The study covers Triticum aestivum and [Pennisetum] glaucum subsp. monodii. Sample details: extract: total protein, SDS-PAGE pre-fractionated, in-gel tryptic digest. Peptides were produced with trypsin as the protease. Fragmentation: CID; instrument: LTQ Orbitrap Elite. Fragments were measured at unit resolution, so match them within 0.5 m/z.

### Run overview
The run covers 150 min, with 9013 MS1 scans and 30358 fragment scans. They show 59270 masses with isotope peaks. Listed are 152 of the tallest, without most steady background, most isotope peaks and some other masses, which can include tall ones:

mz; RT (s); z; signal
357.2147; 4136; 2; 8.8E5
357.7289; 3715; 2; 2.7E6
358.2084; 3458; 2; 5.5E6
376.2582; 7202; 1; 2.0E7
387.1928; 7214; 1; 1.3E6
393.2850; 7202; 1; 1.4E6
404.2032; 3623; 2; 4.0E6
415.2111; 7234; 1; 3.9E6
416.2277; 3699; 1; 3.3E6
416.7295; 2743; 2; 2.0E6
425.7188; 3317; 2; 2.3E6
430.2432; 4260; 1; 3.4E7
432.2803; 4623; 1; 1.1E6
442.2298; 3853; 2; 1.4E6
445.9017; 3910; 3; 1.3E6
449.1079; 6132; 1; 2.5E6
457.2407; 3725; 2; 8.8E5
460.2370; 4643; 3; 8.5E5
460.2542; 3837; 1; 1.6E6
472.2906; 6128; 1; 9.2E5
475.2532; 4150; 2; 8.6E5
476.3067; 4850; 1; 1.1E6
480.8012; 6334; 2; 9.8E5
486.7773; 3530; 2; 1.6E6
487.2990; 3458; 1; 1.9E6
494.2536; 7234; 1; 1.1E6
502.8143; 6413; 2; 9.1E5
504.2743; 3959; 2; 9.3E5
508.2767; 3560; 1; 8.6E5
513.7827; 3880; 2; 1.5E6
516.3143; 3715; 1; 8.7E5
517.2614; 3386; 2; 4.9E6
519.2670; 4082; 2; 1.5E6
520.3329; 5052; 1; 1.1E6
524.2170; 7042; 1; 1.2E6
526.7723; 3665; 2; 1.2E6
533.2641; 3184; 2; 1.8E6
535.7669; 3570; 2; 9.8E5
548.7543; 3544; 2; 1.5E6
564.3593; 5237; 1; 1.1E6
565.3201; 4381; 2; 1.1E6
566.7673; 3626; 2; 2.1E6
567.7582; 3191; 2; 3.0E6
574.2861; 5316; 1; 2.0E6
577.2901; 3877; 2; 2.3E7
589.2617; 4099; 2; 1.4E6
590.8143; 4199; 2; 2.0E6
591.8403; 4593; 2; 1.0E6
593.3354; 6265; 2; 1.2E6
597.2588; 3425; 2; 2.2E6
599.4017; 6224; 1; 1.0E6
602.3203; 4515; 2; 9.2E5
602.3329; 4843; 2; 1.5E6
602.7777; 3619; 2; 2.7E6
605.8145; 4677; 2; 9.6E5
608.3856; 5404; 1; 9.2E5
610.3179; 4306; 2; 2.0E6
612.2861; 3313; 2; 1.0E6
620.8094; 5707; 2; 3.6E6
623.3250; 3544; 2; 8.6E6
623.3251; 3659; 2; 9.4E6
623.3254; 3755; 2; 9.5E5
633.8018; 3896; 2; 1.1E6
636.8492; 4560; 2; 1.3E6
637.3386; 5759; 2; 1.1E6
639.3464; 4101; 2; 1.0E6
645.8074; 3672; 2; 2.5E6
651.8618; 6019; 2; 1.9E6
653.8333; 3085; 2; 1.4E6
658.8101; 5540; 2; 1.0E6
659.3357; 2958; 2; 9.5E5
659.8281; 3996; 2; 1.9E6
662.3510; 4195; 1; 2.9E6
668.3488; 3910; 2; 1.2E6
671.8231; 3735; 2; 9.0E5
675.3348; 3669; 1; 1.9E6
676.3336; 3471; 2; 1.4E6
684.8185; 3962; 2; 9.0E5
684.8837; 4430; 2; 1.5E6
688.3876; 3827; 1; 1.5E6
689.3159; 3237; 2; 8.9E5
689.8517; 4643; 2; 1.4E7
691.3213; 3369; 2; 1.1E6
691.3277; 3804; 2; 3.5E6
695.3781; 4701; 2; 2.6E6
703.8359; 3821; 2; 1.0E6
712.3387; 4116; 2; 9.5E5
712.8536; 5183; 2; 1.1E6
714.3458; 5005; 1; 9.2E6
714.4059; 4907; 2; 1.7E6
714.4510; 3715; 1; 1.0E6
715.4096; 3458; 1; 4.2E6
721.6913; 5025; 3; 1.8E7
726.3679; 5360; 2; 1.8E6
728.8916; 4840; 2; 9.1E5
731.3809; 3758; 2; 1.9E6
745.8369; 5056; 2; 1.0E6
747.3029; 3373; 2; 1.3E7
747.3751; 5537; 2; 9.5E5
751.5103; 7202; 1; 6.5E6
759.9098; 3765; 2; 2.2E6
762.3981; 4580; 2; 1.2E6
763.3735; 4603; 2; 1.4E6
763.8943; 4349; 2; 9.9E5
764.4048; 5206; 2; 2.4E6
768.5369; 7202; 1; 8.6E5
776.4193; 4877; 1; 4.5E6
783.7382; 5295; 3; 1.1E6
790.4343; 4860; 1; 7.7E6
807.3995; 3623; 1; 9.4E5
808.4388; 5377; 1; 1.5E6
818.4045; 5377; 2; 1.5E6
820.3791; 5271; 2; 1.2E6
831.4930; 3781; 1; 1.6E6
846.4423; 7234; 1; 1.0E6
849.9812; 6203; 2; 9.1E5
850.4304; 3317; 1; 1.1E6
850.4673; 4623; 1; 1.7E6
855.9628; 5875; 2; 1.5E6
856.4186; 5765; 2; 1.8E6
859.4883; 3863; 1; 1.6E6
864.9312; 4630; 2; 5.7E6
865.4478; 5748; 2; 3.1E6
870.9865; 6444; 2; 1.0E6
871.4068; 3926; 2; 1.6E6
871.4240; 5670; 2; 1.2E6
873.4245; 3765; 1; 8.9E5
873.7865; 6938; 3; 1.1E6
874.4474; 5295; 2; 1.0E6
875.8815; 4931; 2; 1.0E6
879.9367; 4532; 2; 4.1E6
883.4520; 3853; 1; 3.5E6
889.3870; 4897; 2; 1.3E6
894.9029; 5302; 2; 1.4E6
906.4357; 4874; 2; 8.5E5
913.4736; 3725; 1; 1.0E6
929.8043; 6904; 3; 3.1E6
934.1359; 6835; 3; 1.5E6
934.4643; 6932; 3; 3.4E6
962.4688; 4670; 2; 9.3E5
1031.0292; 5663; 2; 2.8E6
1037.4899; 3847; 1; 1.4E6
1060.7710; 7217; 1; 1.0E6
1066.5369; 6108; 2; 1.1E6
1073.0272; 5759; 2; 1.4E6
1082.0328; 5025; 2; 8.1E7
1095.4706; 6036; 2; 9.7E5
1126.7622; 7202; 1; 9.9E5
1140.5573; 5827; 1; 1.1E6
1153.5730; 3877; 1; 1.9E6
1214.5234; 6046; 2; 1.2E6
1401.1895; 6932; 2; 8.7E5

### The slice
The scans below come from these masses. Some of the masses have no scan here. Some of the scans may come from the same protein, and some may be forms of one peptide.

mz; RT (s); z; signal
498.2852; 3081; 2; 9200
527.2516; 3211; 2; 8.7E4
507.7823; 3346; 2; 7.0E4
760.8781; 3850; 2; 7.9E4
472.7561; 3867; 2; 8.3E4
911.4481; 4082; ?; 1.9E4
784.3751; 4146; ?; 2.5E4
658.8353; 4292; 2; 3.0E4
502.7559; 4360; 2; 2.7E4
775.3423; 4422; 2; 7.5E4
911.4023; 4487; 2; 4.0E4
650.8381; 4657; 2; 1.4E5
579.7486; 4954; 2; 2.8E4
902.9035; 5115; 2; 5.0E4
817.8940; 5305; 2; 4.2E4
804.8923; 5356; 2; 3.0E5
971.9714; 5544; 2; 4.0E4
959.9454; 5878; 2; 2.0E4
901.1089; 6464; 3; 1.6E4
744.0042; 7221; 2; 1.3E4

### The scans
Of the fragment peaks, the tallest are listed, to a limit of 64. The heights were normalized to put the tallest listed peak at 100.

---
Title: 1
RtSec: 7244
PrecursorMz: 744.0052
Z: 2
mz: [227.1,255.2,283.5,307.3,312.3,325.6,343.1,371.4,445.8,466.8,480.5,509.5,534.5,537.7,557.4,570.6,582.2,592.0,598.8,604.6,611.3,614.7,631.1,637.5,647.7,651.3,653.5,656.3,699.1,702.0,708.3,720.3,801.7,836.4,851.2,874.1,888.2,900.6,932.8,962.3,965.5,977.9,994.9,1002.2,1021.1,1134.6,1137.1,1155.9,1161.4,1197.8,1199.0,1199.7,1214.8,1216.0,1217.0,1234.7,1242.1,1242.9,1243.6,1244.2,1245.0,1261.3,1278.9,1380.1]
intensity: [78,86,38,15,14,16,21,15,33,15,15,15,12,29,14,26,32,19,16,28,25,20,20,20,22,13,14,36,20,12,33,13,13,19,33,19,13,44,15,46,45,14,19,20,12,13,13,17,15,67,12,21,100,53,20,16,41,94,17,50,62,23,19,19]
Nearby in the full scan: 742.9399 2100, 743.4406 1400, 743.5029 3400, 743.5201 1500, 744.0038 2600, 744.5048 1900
Suggested sequence: no reliable match

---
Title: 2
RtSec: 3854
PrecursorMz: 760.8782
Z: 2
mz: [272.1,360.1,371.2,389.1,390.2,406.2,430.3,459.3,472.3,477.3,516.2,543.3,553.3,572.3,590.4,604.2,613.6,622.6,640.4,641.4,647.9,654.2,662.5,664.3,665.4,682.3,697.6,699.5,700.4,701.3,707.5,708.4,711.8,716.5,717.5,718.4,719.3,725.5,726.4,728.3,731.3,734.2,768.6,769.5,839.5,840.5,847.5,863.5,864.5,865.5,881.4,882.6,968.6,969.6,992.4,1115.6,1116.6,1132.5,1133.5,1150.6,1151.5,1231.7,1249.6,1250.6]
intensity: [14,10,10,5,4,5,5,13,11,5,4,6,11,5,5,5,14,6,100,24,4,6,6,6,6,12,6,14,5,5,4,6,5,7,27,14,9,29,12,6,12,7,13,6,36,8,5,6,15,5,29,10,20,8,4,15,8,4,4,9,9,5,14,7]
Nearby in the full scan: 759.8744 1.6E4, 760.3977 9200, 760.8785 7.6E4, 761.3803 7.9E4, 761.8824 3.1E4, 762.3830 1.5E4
Suggested sequence: YNQFEAQPATVPR, 99%
Source protein: GRAM domain-containing protein (CFC21_078513, A0A9R1HXL5, Triticum aestivum)
Marked peaks:
y2: 272.1
y3: 371.2
b3-NH3: 389.1
b3: 406.2
y4: 472.3
y5: 543.3
b4: 553.3
y6: 640.4
y6 isotope: 641.4
a5: 654.2
b5-H2O: 664.3
b5: 682.3
y7: 768.6
y7 isotope: 769.5
y8: 839.5
y8 isotope: 840.5
b7-H2O: 863.5
b7-NH3: 864.5
b7-NH3 isotope: 865.5
b7: 881.4
b7 isotope: 882.6
y9: 968.6
y9 isotope: 969.6
y10: 1115.6
y10 isotope: 1116.6
b10-H2O: 1132.5
b10-NH3: 1133.5
b10: 1150.6
b11-H2O: 1231.7
b11: 1249.6
b11 isotope: 1250.6

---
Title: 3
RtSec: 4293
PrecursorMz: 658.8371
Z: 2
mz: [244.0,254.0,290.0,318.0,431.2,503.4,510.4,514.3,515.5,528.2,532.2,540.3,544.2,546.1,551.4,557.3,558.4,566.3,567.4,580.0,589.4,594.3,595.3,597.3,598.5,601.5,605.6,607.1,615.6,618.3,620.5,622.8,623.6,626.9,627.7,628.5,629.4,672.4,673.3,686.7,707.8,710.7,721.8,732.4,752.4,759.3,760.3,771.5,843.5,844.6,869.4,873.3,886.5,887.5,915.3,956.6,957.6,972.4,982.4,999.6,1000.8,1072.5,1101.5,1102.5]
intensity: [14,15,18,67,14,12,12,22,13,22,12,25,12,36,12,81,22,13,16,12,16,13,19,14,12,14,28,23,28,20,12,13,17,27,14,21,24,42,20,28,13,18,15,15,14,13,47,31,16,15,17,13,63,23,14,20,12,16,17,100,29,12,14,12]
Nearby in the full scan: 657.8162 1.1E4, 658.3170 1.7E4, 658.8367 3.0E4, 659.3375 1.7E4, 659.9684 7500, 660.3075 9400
Suggested sequence: M(ox)GIIDVDPK(carb)GGR, 85%
Source protein: 40S ribosomal protein S19 (LOC123103374, A0A3B6KHQ4, Triticum aestivum)
Marked peaks:
a3: 290.0
b3: 318.0
b4: 431.2
b5-H2O: 528.2
y5-NH3: 540.3
b5: 546.1
y5: 557.3
y5 isotope: 558.4
y6: 672.4
y6 isotope: 673.3
b7: 760.3
y7: 771.5
y8: 886.5
y8 isotope: 887.5
y9: 999.6

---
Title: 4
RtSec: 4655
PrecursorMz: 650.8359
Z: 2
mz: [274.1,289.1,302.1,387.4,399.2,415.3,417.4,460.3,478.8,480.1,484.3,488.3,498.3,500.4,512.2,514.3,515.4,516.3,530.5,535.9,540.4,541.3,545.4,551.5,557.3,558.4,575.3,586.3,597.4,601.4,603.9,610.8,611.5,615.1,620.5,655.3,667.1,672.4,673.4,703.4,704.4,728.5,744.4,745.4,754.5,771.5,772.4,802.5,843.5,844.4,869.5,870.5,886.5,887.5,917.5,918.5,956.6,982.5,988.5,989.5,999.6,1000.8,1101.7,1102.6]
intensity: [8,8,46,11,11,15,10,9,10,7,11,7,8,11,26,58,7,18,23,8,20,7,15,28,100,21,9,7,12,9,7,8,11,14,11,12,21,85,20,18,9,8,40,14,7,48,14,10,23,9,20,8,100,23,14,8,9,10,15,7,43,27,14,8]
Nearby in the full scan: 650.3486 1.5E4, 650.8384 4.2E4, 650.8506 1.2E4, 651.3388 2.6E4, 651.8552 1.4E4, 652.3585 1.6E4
Relative to scan 3, the neutral mass is about 16.00 Da lighter. The peaks in common include scan 3's y5, y6, y7, y8 and y9. Moved by the same mass: scan 3's b3 to 302.1, b4 to 415.3, b7 to 744.4.
Suggested sequence: MGIIDVDPK(carb)GGR, 85%
Source protein: 40S ribosomal protein S19 (LOC123103374, A0A3B6KHQ4, Triticum aestivum)
Marked peaks:
a3: 274.1
y3: 289.1
b3: 302.1
b4: 415.3
y4: 460.3
y9^2+: 500.4
b5-H2O: 512.2
y5-NH3: 540.4
y5-NH3 isotope: 541.3
y5: 557.3
y5 isotope: 558.4
a6: 601.4
b6-H2O: 611.5
y6-NH3: 655.3
y6: 672.4
y6 isotope: 673.4
b7: 744.4
b7 isotope: 745.4
y7-NH3: 754.5
y7: 771.5
y7 isotope: 772.4
y8-NH3: 869.5
y8-NH3 isotope: 870.5
y8: 886.5
y8 isotope: 887.5
y9-NH3: 982.5
y9: 999.6

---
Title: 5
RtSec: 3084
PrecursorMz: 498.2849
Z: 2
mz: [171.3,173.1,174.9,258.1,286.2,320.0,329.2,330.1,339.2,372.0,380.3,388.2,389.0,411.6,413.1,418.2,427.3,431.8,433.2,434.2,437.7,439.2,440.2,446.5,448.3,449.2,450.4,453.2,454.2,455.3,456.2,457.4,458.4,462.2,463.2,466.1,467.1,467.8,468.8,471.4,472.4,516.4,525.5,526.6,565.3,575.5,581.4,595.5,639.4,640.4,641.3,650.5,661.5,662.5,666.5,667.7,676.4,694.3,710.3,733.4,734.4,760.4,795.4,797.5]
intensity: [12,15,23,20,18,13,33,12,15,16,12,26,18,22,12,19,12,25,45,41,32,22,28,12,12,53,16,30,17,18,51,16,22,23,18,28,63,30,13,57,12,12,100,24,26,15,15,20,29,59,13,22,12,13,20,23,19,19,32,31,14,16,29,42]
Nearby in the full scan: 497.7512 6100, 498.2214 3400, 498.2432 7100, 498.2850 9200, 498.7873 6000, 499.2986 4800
Suggested sequence: VVSANPVPGR, 99%
Source protein: Single-stranded DNA binding protein Ssb-like OB fold domain-containing protein (CFC21_040828, A0A9R1JTG7, Triticum aestivum)
Marked peaks:
a2: 171.3
a3: 258.1
b3: 286.2
y3: 329.2
b4-H2O: 339.2
y9^2+: 449.2
b5-H2O: 453.2
b5: 471.4
b5 isotope: 472.4
y5: 525.5
y5 isotope: 526.6
y6: 639.4
b7-NH3: 650.5
y7: 710.3
y8: 797.5

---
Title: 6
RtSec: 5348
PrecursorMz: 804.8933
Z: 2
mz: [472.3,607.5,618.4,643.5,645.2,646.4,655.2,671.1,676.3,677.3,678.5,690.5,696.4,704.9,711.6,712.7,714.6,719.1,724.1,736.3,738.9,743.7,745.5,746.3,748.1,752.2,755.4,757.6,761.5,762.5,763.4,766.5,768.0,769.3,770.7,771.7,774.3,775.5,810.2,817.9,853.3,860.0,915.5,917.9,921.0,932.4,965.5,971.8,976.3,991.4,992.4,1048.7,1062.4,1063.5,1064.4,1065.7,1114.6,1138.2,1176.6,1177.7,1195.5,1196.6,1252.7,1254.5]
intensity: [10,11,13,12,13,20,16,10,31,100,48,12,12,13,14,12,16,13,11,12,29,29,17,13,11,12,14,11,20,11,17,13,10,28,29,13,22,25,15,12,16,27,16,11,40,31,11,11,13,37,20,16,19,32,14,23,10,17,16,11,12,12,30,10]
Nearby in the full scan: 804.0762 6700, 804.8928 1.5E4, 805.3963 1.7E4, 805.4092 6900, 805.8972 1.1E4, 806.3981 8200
Suggested sequence: WAVGGFAQDPYELR, 99%
Source protein: Uncharacterized protein (CFC21_005635, A0A9R1IPD0, Triticum aestivum)
Marked peaks:
y12^2+: 676.3
y5: 677.3
y5 isotope: 678.5
y6-H2O: 774.3
b9: 932.4
y8: 991.4
y8 isotope: 992.4
y10: 1195.5
y10 isotope: 1196.6
y11: 1252.7

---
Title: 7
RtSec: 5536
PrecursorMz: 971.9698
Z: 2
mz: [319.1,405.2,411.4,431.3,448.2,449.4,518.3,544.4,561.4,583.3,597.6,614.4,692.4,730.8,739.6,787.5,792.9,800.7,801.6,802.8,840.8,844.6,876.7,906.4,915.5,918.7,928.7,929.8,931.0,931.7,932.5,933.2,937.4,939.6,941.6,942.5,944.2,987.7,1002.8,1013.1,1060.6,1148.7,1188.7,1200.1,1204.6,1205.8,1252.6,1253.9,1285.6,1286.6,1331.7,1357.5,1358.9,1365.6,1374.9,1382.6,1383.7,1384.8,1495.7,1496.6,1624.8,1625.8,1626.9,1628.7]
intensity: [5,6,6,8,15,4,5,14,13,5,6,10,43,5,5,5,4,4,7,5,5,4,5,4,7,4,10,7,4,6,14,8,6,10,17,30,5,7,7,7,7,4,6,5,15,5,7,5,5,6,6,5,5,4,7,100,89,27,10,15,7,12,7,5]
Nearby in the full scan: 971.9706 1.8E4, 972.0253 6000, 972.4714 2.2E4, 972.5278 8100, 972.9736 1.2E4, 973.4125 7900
Suggested sequence: (carb)-FKELPPSDADWYYIR, 60%; alternatively FK(carb)ELPPSDADWYYIR, 25%
Positional isomers that this scan does not fully resolve.
Source protein: 40S ribosomal protein S19 (LOC123103374, A0A3B6KHQ4, Triticum aestivum)
Marked peaks (best match):
b2: 319.1
b3-NH3: 431.3
b3: 448.2
b3 isotope: 449.4
b4-NH3: 544.4
b4: 561.4
y4: 614.4
y6: 915.5
b8-H2O: 939.6
y10: 1285.6
y11-NH3: 1365.6
y11: 1382.6
y11 isotope: 1383.7
y12: 1495.7
y13: 1624.8

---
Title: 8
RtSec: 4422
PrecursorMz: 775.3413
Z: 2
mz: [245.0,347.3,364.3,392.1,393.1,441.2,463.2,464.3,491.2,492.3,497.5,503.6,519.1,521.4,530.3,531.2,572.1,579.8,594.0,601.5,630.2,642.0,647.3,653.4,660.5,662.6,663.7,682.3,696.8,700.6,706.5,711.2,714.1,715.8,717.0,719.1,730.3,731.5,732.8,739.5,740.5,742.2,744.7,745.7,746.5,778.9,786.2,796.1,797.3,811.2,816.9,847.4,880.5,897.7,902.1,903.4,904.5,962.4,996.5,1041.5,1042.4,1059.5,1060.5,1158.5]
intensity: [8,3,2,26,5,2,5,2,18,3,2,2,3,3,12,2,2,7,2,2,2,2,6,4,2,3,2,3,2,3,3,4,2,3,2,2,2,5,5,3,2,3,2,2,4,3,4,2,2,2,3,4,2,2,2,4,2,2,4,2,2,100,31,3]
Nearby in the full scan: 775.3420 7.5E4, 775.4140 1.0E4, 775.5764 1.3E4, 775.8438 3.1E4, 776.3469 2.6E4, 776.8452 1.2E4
Suggested sequence: DEFVPDTVQDDNR, 99%
Source protein: Uncharacterized protein (LOC778400, A0A3B6I048, Triticum aestivum)
Marked peaks:
b2: 245.0
b3: 392.1
b3 isotope: 393.1
a4: 463.2
b4: 491.2
b4 isotope: 492.3
y4: 519.1
y9^2+: 530.3
y10^2+: 579.8
y5-NH3: 630.2
y5: 647.3
y11^2+: 653.4
y6: 746.5
y7: 847.4
b8: 903.4
b8 isotope: 904.5
y8: 962.4
y9: 1059.5
y9 isotope: 1060.5
y10: 1158.5

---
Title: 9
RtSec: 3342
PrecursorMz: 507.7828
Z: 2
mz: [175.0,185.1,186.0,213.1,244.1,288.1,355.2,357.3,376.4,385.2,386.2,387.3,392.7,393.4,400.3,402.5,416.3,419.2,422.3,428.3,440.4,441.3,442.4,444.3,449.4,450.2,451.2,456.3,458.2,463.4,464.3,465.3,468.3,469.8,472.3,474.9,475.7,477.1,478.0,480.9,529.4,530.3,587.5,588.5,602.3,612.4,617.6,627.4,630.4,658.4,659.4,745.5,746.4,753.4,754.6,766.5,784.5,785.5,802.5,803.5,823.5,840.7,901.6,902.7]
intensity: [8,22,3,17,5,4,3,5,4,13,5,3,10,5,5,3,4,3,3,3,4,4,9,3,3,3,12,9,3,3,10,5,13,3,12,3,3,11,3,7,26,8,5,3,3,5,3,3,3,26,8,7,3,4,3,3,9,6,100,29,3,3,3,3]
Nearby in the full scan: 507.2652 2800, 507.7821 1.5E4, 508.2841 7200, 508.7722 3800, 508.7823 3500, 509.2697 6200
Suggested sequence: LVGSEGSPIR, 99%
Source protein: Cyclase (LOC123127229, A0A3B6NQ39, Triticum aestivum)
Marked peaks:
a2: 185.1
b2: 213.1
b4: 357.3
y3: 385.2
y9-H2O^2+: 442.4
y9^2+: 451.2
b5-H2O: 468.3
y4: 472.3
y5: 529.4
y5 isotope: 530.3
a7: 602.3
b7-H2O: 612.4
b7: 630.4
y6: 658.4
y6 isotope: 659.4
y7: 745.5
y7 isotope: 746.4
y8-H2O: 784.5
y8: 802.5
y8 isotope: 803.5

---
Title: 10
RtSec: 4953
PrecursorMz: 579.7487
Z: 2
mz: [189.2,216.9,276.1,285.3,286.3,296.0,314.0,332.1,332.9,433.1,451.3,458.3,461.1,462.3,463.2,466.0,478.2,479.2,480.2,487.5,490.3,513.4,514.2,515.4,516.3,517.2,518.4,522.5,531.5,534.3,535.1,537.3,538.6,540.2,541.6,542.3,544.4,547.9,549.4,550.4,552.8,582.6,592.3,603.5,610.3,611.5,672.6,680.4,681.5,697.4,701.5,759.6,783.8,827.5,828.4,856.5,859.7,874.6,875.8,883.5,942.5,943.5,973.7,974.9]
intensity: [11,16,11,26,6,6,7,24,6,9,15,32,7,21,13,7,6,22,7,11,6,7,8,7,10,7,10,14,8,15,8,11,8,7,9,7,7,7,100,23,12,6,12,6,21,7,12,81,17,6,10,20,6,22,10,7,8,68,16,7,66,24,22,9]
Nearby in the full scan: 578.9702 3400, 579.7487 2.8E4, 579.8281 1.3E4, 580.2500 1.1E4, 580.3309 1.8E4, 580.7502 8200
Suggested sequence: SEDFMSWTR, 99%
Source protein: Uncharacterized protein (LOC778400, A0A3B6I048, Triticum aestivum)
Marked peaks:
a2: 189.2
y2: 276.1
b3-H2O: 314.0
b3: 332.1
y3: 462.3
b4: 479.2
b4 isotope: 480.2
y4: 549.4
y4 isotope: 550.4
b5-H2O: 592.3
b5: 610.3
b5 isotope: 611.5
y5: 680.4
y5 isotope: 681.5
b6: 697.4
y6: 827.5
y6 isotope: 828.4
b7: 883.5
y7: 942.5
y7 isotope: 943.5

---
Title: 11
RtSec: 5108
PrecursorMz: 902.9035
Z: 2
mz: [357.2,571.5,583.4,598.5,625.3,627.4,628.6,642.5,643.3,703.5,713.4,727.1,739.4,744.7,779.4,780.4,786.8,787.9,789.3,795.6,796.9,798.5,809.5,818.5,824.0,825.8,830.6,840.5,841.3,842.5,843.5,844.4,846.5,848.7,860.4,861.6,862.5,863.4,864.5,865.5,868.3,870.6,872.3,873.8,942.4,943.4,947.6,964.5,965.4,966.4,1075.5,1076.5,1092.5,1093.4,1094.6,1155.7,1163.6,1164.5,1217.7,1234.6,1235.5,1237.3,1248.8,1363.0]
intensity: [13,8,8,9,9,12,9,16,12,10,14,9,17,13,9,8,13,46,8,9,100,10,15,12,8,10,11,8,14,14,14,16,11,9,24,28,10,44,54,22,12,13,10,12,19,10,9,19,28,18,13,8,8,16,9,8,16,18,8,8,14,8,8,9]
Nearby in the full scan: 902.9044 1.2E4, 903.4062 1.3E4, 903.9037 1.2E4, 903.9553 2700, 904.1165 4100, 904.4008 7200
Suggested sequence: VDPMQAAQTPVDDMMR, 90%
Source protein: GRAM domain-containing protein (CFC21_078513, A0A9R1HXL5, Triticum aestivum)
Marked peaks:
b6-NH3: 625.3
b6: 642.5
b7: 713.4
b8: 841.3
y7: 863.4
b9: 942.4
b9 isotope: 943.4
y8: 964.5
y9-NH3: 1075.5
y9-NH3 isotope: 1076.5
y9: 1092.5
y10: 1163.6
y11-NH3: 1217.7
y11: 1234.6

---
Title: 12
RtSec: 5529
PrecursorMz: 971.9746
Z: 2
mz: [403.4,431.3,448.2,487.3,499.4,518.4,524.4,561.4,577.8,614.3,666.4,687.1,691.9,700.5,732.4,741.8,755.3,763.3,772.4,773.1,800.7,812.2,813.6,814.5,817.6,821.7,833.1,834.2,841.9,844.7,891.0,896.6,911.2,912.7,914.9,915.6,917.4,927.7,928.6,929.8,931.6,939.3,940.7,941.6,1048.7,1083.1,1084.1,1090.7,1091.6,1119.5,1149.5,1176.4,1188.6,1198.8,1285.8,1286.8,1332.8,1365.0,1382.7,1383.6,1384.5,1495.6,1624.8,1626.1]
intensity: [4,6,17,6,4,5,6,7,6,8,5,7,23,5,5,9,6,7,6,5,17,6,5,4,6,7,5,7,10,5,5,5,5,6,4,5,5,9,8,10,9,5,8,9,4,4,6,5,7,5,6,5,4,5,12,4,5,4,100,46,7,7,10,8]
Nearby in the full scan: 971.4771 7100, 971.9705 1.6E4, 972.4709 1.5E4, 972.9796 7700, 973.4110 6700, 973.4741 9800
Suggested sequence: FK(carb)ELPPSDADWYYIR, 60%; alternatively (carb)-FKELPPSDADWYYIR, 30%
Positional isomers that this scan does not fully resolve.
Source protein: 40S ribosomal protein S19 (LOC123103374, A0A3B6KHQ4, Triticum aestivum)
Marked peaks (best match):
b3-NH3: 431.3
b3: 448.2
b4: 561.4
y4: 614.3
y11^2+: 691.9
b6: 755.3
y5: 800.7
y6: 915.6
y9: 1188.6
y10: 1285.8
y10 isotope: 1286.8
y11: 1382.7
y11 isotope: 1383.6
y12: 1495.6
y13: 1624.8

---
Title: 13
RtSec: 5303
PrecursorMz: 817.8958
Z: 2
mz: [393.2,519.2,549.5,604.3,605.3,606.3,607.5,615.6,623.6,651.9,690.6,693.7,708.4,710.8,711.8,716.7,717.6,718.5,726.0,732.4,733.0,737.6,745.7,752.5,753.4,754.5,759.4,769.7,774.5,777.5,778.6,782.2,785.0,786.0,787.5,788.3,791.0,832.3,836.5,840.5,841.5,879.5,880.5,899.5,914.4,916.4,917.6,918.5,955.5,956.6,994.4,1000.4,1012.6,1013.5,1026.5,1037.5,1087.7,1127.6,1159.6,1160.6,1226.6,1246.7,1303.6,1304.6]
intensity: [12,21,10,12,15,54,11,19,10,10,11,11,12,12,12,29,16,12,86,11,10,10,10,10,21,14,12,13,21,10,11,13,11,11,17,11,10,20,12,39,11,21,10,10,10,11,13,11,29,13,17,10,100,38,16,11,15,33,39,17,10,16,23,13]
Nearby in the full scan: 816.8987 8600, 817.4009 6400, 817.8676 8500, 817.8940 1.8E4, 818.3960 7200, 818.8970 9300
Suggested sequence: LAFGSFGDSFSGTSVR, 99%
Source protein: Tonoplast intrinsic protein (CFC21_024943, A0A9R1EI91, Triticum aestivum)
Marked peaks:
b6-H2O: 605.3
y6: 606.3
y6 isotope: 607.5
y14^2+: 726.0
y7: 753.4
y8: 840.5
y8 isotope: 841.5
y9: 955.5
y9 isotope: 956.6
y10: 1012.6
y10 isotope: 1013.5
y11: 1159.6
y11 isotope: 1160.6
y12: 1246.7
y13: 1303.6
y13 isotope: 1304.6

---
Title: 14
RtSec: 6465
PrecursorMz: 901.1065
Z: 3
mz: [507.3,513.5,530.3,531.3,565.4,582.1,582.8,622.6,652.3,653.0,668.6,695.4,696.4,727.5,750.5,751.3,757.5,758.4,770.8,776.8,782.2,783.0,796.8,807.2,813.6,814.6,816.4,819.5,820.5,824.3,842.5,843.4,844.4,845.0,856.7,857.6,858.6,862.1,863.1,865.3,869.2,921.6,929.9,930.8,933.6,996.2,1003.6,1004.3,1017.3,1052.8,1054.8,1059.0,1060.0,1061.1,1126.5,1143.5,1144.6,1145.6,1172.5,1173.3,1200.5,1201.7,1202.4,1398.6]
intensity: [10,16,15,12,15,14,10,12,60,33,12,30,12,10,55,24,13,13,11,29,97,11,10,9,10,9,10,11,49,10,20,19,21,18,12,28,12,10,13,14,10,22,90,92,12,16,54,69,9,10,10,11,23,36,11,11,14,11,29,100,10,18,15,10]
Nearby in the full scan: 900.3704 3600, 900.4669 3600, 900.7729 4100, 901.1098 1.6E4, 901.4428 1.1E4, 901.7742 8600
Suggested sequence: (carb)-AENPQLFGNGMPVPFHGEMFVLAR, 35%
Source protein: GRAM domain-containing protein (CFC21_078513, A0A9R1HXL5, Triticum aestivum), if the peptide is right
Marked peaks:
y9^2+: 530.3
y11^2+: 652.3
y13^2+: 750.5
y21^3+: 782.2
y14^2+: 816.4
y22^3+: 820.5
y15^2+: 844.4
y7: 865.3
y17^2+: 929.9
y18^2+: 1003.6
y19^2+: 1060.0
y21^2+ or b21^2+: 1172.5
b11: 1202.4
b13: 1398.6

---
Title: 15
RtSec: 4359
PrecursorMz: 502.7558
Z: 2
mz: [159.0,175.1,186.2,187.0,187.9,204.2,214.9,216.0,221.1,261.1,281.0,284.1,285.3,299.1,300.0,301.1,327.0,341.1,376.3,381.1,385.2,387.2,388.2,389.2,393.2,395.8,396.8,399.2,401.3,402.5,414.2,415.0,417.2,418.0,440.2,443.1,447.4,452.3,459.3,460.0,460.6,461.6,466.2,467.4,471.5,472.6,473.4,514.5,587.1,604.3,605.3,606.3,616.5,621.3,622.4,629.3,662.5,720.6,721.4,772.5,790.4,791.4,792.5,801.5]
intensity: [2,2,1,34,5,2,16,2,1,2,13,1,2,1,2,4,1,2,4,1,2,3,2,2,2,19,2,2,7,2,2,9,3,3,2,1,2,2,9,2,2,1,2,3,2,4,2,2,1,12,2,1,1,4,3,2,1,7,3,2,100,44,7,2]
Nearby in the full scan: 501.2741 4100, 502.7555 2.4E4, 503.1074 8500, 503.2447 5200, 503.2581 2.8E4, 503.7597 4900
Suggested sequence: TIWLDGDGK, 99%
Source protein: Uncharacterized protein (LOC778400, A0A3B6I048, Triticum aestivum)
Marked peaks:
a2: 187.0
b2: 214.9
y3-H2O: 301.1
y4: 376.3
y7^2+: 395.8
b3: 401.3
b3 isotope: 402.5
y8^2+: 452.3
y6: 604.3
y6 isotope: 605.3
b5: 629.3
y7: 790.4
y7 isotope: 791.4

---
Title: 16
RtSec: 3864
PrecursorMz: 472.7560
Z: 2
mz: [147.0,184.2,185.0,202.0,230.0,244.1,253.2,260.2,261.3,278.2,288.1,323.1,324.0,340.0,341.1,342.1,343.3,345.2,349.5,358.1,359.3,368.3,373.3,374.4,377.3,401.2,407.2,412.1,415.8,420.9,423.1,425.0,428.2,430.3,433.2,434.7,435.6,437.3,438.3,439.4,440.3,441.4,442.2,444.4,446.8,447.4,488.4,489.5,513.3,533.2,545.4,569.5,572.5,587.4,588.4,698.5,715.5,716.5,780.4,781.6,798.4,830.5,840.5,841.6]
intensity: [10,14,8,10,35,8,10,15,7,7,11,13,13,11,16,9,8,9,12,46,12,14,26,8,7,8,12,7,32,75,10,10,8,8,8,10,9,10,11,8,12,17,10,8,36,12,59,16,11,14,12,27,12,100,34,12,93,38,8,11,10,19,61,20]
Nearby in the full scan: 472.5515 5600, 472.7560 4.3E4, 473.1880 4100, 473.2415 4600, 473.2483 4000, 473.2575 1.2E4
Suggested sequence: NDQVDLLK, 99%
Source protein: Single-stranded DNA binding protein Ssb-like OB fold domain-containing protein (CFC21_040828, A0A9R1JTG7, Triticum aestivum)
Marked peaks:
y1: 147.0
b2: 230.0
y2: 260.2
b3-NH3: 341.1
b3: 358.1
b3 isotope: 359.3
y3: 373.3
y3 isotope: 374.4
y7^2+: 415.8
b4-NH3: 440.3
y4: 488.4
y4 isotope: 489.5
y5: 587.4
y5 isotope: 588.4
y6-NH3: 698.5
y6: 715.5
y6 isotope: 716.5
b7-H2O: 780.4
b7: 798.4
y7: 830.5

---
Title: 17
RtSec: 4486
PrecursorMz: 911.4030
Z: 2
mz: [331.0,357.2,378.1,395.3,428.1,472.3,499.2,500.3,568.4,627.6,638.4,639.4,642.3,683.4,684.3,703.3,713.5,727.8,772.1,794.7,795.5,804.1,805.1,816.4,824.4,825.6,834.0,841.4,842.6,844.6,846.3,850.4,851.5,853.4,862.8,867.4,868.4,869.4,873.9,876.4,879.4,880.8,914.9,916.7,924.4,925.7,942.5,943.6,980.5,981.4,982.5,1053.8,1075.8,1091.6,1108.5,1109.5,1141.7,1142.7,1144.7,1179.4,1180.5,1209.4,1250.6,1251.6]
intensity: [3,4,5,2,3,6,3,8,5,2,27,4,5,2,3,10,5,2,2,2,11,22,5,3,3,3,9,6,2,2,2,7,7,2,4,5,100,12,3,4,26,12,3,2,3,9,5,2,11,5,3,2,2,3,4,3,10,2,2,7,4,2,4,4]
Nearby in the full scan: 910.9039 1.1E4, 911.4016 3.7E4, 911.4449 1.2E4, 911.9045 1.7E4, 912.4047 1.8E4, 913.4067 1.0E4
Suggested sequence: VDPMQAAQTPVDDM(ox)MR with an M+1 precursor, 50%; alternatively VDPMQAAQTPVDDMM(ox)R with an M+1 precursor, 50%
Positional isomers that this scan does not fully resolve.
Source protein: GRAM domain-containing protein (CFC21_078513, A0A9R1HXL5, Triticum aestivum)
Marked peaks (best match):
y4: 568.4
b6: 642.3
y5: 683.4
b7: 713.5
y14^2+: 804.1
b8-NH3: 824.4
b8: 841.4
y7: 879.4
b9-H2O: 924.4
b9: 942.5
b9 isotope: 943.6
y8: 980.5
y8 isotope: 981.4
y9-NH3: 1091.6
y9: 1108.5
y9 isotope: 1109.5
y11: 1250.6

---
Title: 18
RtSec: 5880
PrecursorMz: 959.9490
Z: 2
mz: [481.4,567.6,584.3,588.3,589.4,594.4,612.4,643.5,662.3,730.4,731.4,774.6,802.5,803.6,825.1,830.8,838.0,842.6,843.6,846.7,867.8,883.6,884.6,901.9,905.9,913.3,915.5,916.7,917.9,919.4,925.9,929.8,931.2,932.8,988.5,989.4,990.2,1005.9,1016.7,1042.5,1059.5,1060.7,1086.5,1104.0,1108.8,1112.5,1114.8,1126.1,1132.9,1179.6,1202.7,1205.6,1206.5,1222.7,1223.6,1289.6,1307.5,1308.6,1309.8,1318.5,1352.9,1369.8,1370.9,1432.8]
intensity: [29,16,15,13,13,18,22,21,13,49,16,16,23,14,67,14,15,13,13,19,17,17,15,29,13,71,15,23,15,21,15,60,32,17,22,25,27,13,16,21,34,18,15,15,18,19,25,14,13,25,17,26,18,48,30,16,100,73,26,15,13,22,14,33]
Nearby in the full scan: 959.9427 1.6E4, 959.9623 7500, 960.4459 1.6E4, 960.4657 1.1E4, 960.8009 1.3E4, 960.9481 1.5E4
Suggested sequence: IDYGTFYASK(carb)SFFDSK, 80%; alternatively IDYGTFYASKSFFDSK(carb), 5%
Positional isomers that this scan does not fully resolve.
Source protein: Uncharacterized protein (LOC778400, A0A3B6I048, Triticum aestivum)
Marked peaks (best match):
y5: 643.5
y6: 730.4
y6 isotope: 731.4
b7-H2O: 842.6
b8: 931.2
y8: 988.5
y9: 1059.5
y10: 1222.7
y10 isotope: 1223.6
y11: 1369.8
y11 isotope: 1370.9

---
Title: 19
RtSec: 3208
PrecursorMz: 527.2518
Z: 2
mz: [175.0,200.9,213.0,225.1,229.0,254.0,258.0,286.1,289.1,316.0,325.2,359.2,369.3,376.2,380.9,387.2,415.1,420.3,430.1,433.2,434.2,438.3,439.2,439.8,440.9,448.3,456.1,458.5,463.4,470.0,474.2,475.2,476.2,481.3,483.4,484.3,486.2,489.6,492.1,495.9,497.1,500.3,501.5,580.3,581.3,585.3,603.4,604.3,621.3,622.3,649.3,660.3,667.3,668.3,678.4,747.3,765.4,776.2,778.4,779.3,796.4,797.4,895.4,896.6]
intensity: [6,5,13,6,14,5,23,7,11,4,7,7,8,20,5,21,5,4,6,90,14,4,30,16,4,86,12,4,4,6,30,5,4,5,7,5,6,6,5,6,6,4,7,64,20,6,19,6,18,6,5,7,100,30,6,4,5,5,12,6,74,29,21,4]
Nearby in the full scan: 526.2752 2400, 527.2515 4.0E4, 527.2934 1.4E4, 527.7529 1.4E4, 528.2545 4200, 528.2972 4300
Suggested sequence: SAVESFGSGGR, 99%
Source protein: Uncharacterized protein (LOC778400, A0A3B6I048, Triticum aestivum)
Marked peaks:
y3: 289.1
b4-H2O: 369.3
y4: 376.2
b4: 387.2
y5-H2O: 415.1
y5: 433.2
y5 isotope: 434.2
y9-H2O^2+: 439.2
y9^2+: 448.3
b5-H2O: 456.1
b5: 474.2
b5 isotope: 475.2
y6: 580.3
y6 isotope: 581.3
b6: 621.3
b6 isotope: 622.3
y7-H2O: 649.3
b7-H2O: 660.3
y7: 667.3
y7 isotope: 668.3
b7: 678.4
b8-H2O: 747.3
b8: 765.4
y8-H2O: 778.4
y8: 796.4
y8 isotope: 797.4
y9: 895.4
y9 isotope: 896.6

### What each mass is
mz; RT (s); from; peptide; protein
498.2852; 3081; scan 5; VVSANPVPGR; Single-stranded DNA binding protein Ssb-like OB fold domain-containing protein (A0A9R1JTG7)
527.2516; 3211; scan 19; SAVESFGSGGR; Uncharacterized protein (A0A3B6I048)
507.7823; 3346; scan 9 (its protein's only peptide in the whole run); LVGSEGSPIR; Cyclase (A0A3B6NQ39) (rests on one peptide)
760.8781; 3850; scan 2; YNQFEAQPATVPR; GRAM domain-containing protein (A0A9R1HXL5)
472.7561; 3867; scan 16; NDQVDLLK; Single-stranded DNA binding protein Ssb-like OB fold domain-containing protein (A0A9R1JTG7)
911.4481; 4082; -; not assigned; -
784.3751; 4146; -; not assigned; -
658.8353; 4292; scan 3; M(ox)GIIDVDPK(carb)GGR; 40S ribosomal protein S19 (A0A3B6KHQ4)
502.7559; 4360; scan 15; TIWLDGDGK; Uncharacterized protein (A0A3B6I048)
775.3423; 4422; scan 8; DEFVPDTVQDDNR; Uncharacterized protein (A0A3B6I048)
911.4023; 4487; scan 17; VDPMQAAQTPVDDM(ox)MR with an M+1 precursor (site uncertain); GRAM domain-containing protein (A0A9R1HXL5)
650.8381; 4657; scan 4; MGIIDVDPK(carb)GGR; 40S ribosomal protein S19 (A0A3B6KHQ4)
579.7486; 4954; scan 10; SEDFMSWTR; Uncharacterized protein (A0A3B6I048)
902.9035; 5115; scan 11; VDPMQAAQTPVDDMMR; GRAM domain-containing protein (A0A9R1HXL5)
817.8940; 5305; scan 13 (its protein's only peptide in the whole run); LAFGSFGDSFSGTSVR; Tonoplast intrinsic protein (A0A9R1EI91) (rests on one peptide)
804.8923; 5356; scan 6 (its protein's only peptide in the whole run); WAVGGFAQDPYELR; Uncharacterized protein (A0A9R1IPD0) (rests on one peptide)
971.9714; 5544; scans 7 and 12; (carb)-FKELPPSDADWYYIR (site uncertain); 40S ribosomal protein S19 (A0A3B6KHQ4)
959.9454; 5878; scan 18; IDYGTFYASK(carb)SFFDSK (site uncertain); Uncharacterized protein (A0A3B6I048)
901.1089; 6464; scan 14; (carb)-AENPQLFGNGMPVPFHGEMFVLAR (only a guess); GRAM domain-containing protein (A0A9R1HXL5), if the peptide is right
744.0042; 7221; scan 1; not assigned; -

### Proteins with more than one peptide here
- Scans 2, 11 and 17: 2 peptides of GRAM domain-containing protein (CFC21_078513, A0A9R1HXL5, Triticum aestivum). These scans cover residues 140-168 of its 204 residues. Scan 14 may belong here too.
- Scans 3, 4, 7 and 12: 2 peptides of 40S ribosomal protein S19 (LOC123103374, A0A3B6KHQ4, Triticum aestivum). These scans cover residues 65-79 and 133-144 of its 165 residues.
- Scans 5 and 16: 2 peptides of Single-stranded DNA binding protein Ssb-like OB fold domain-containing protein (CFC21_040828, A0A9R1JTG7, Triticum aestivum). These scans cover residues 38-47 and 81-88 of its 145 residues.
- Scans 8, 10, 15, 18 and 19: 5 peptides of Uncharacterized protein (LOC778400, A0A3B6I048, Triticum aestivum). These scans cover residues 232-240, 304-316, 321-336, 369-377 and 533-543 of its 599 residues.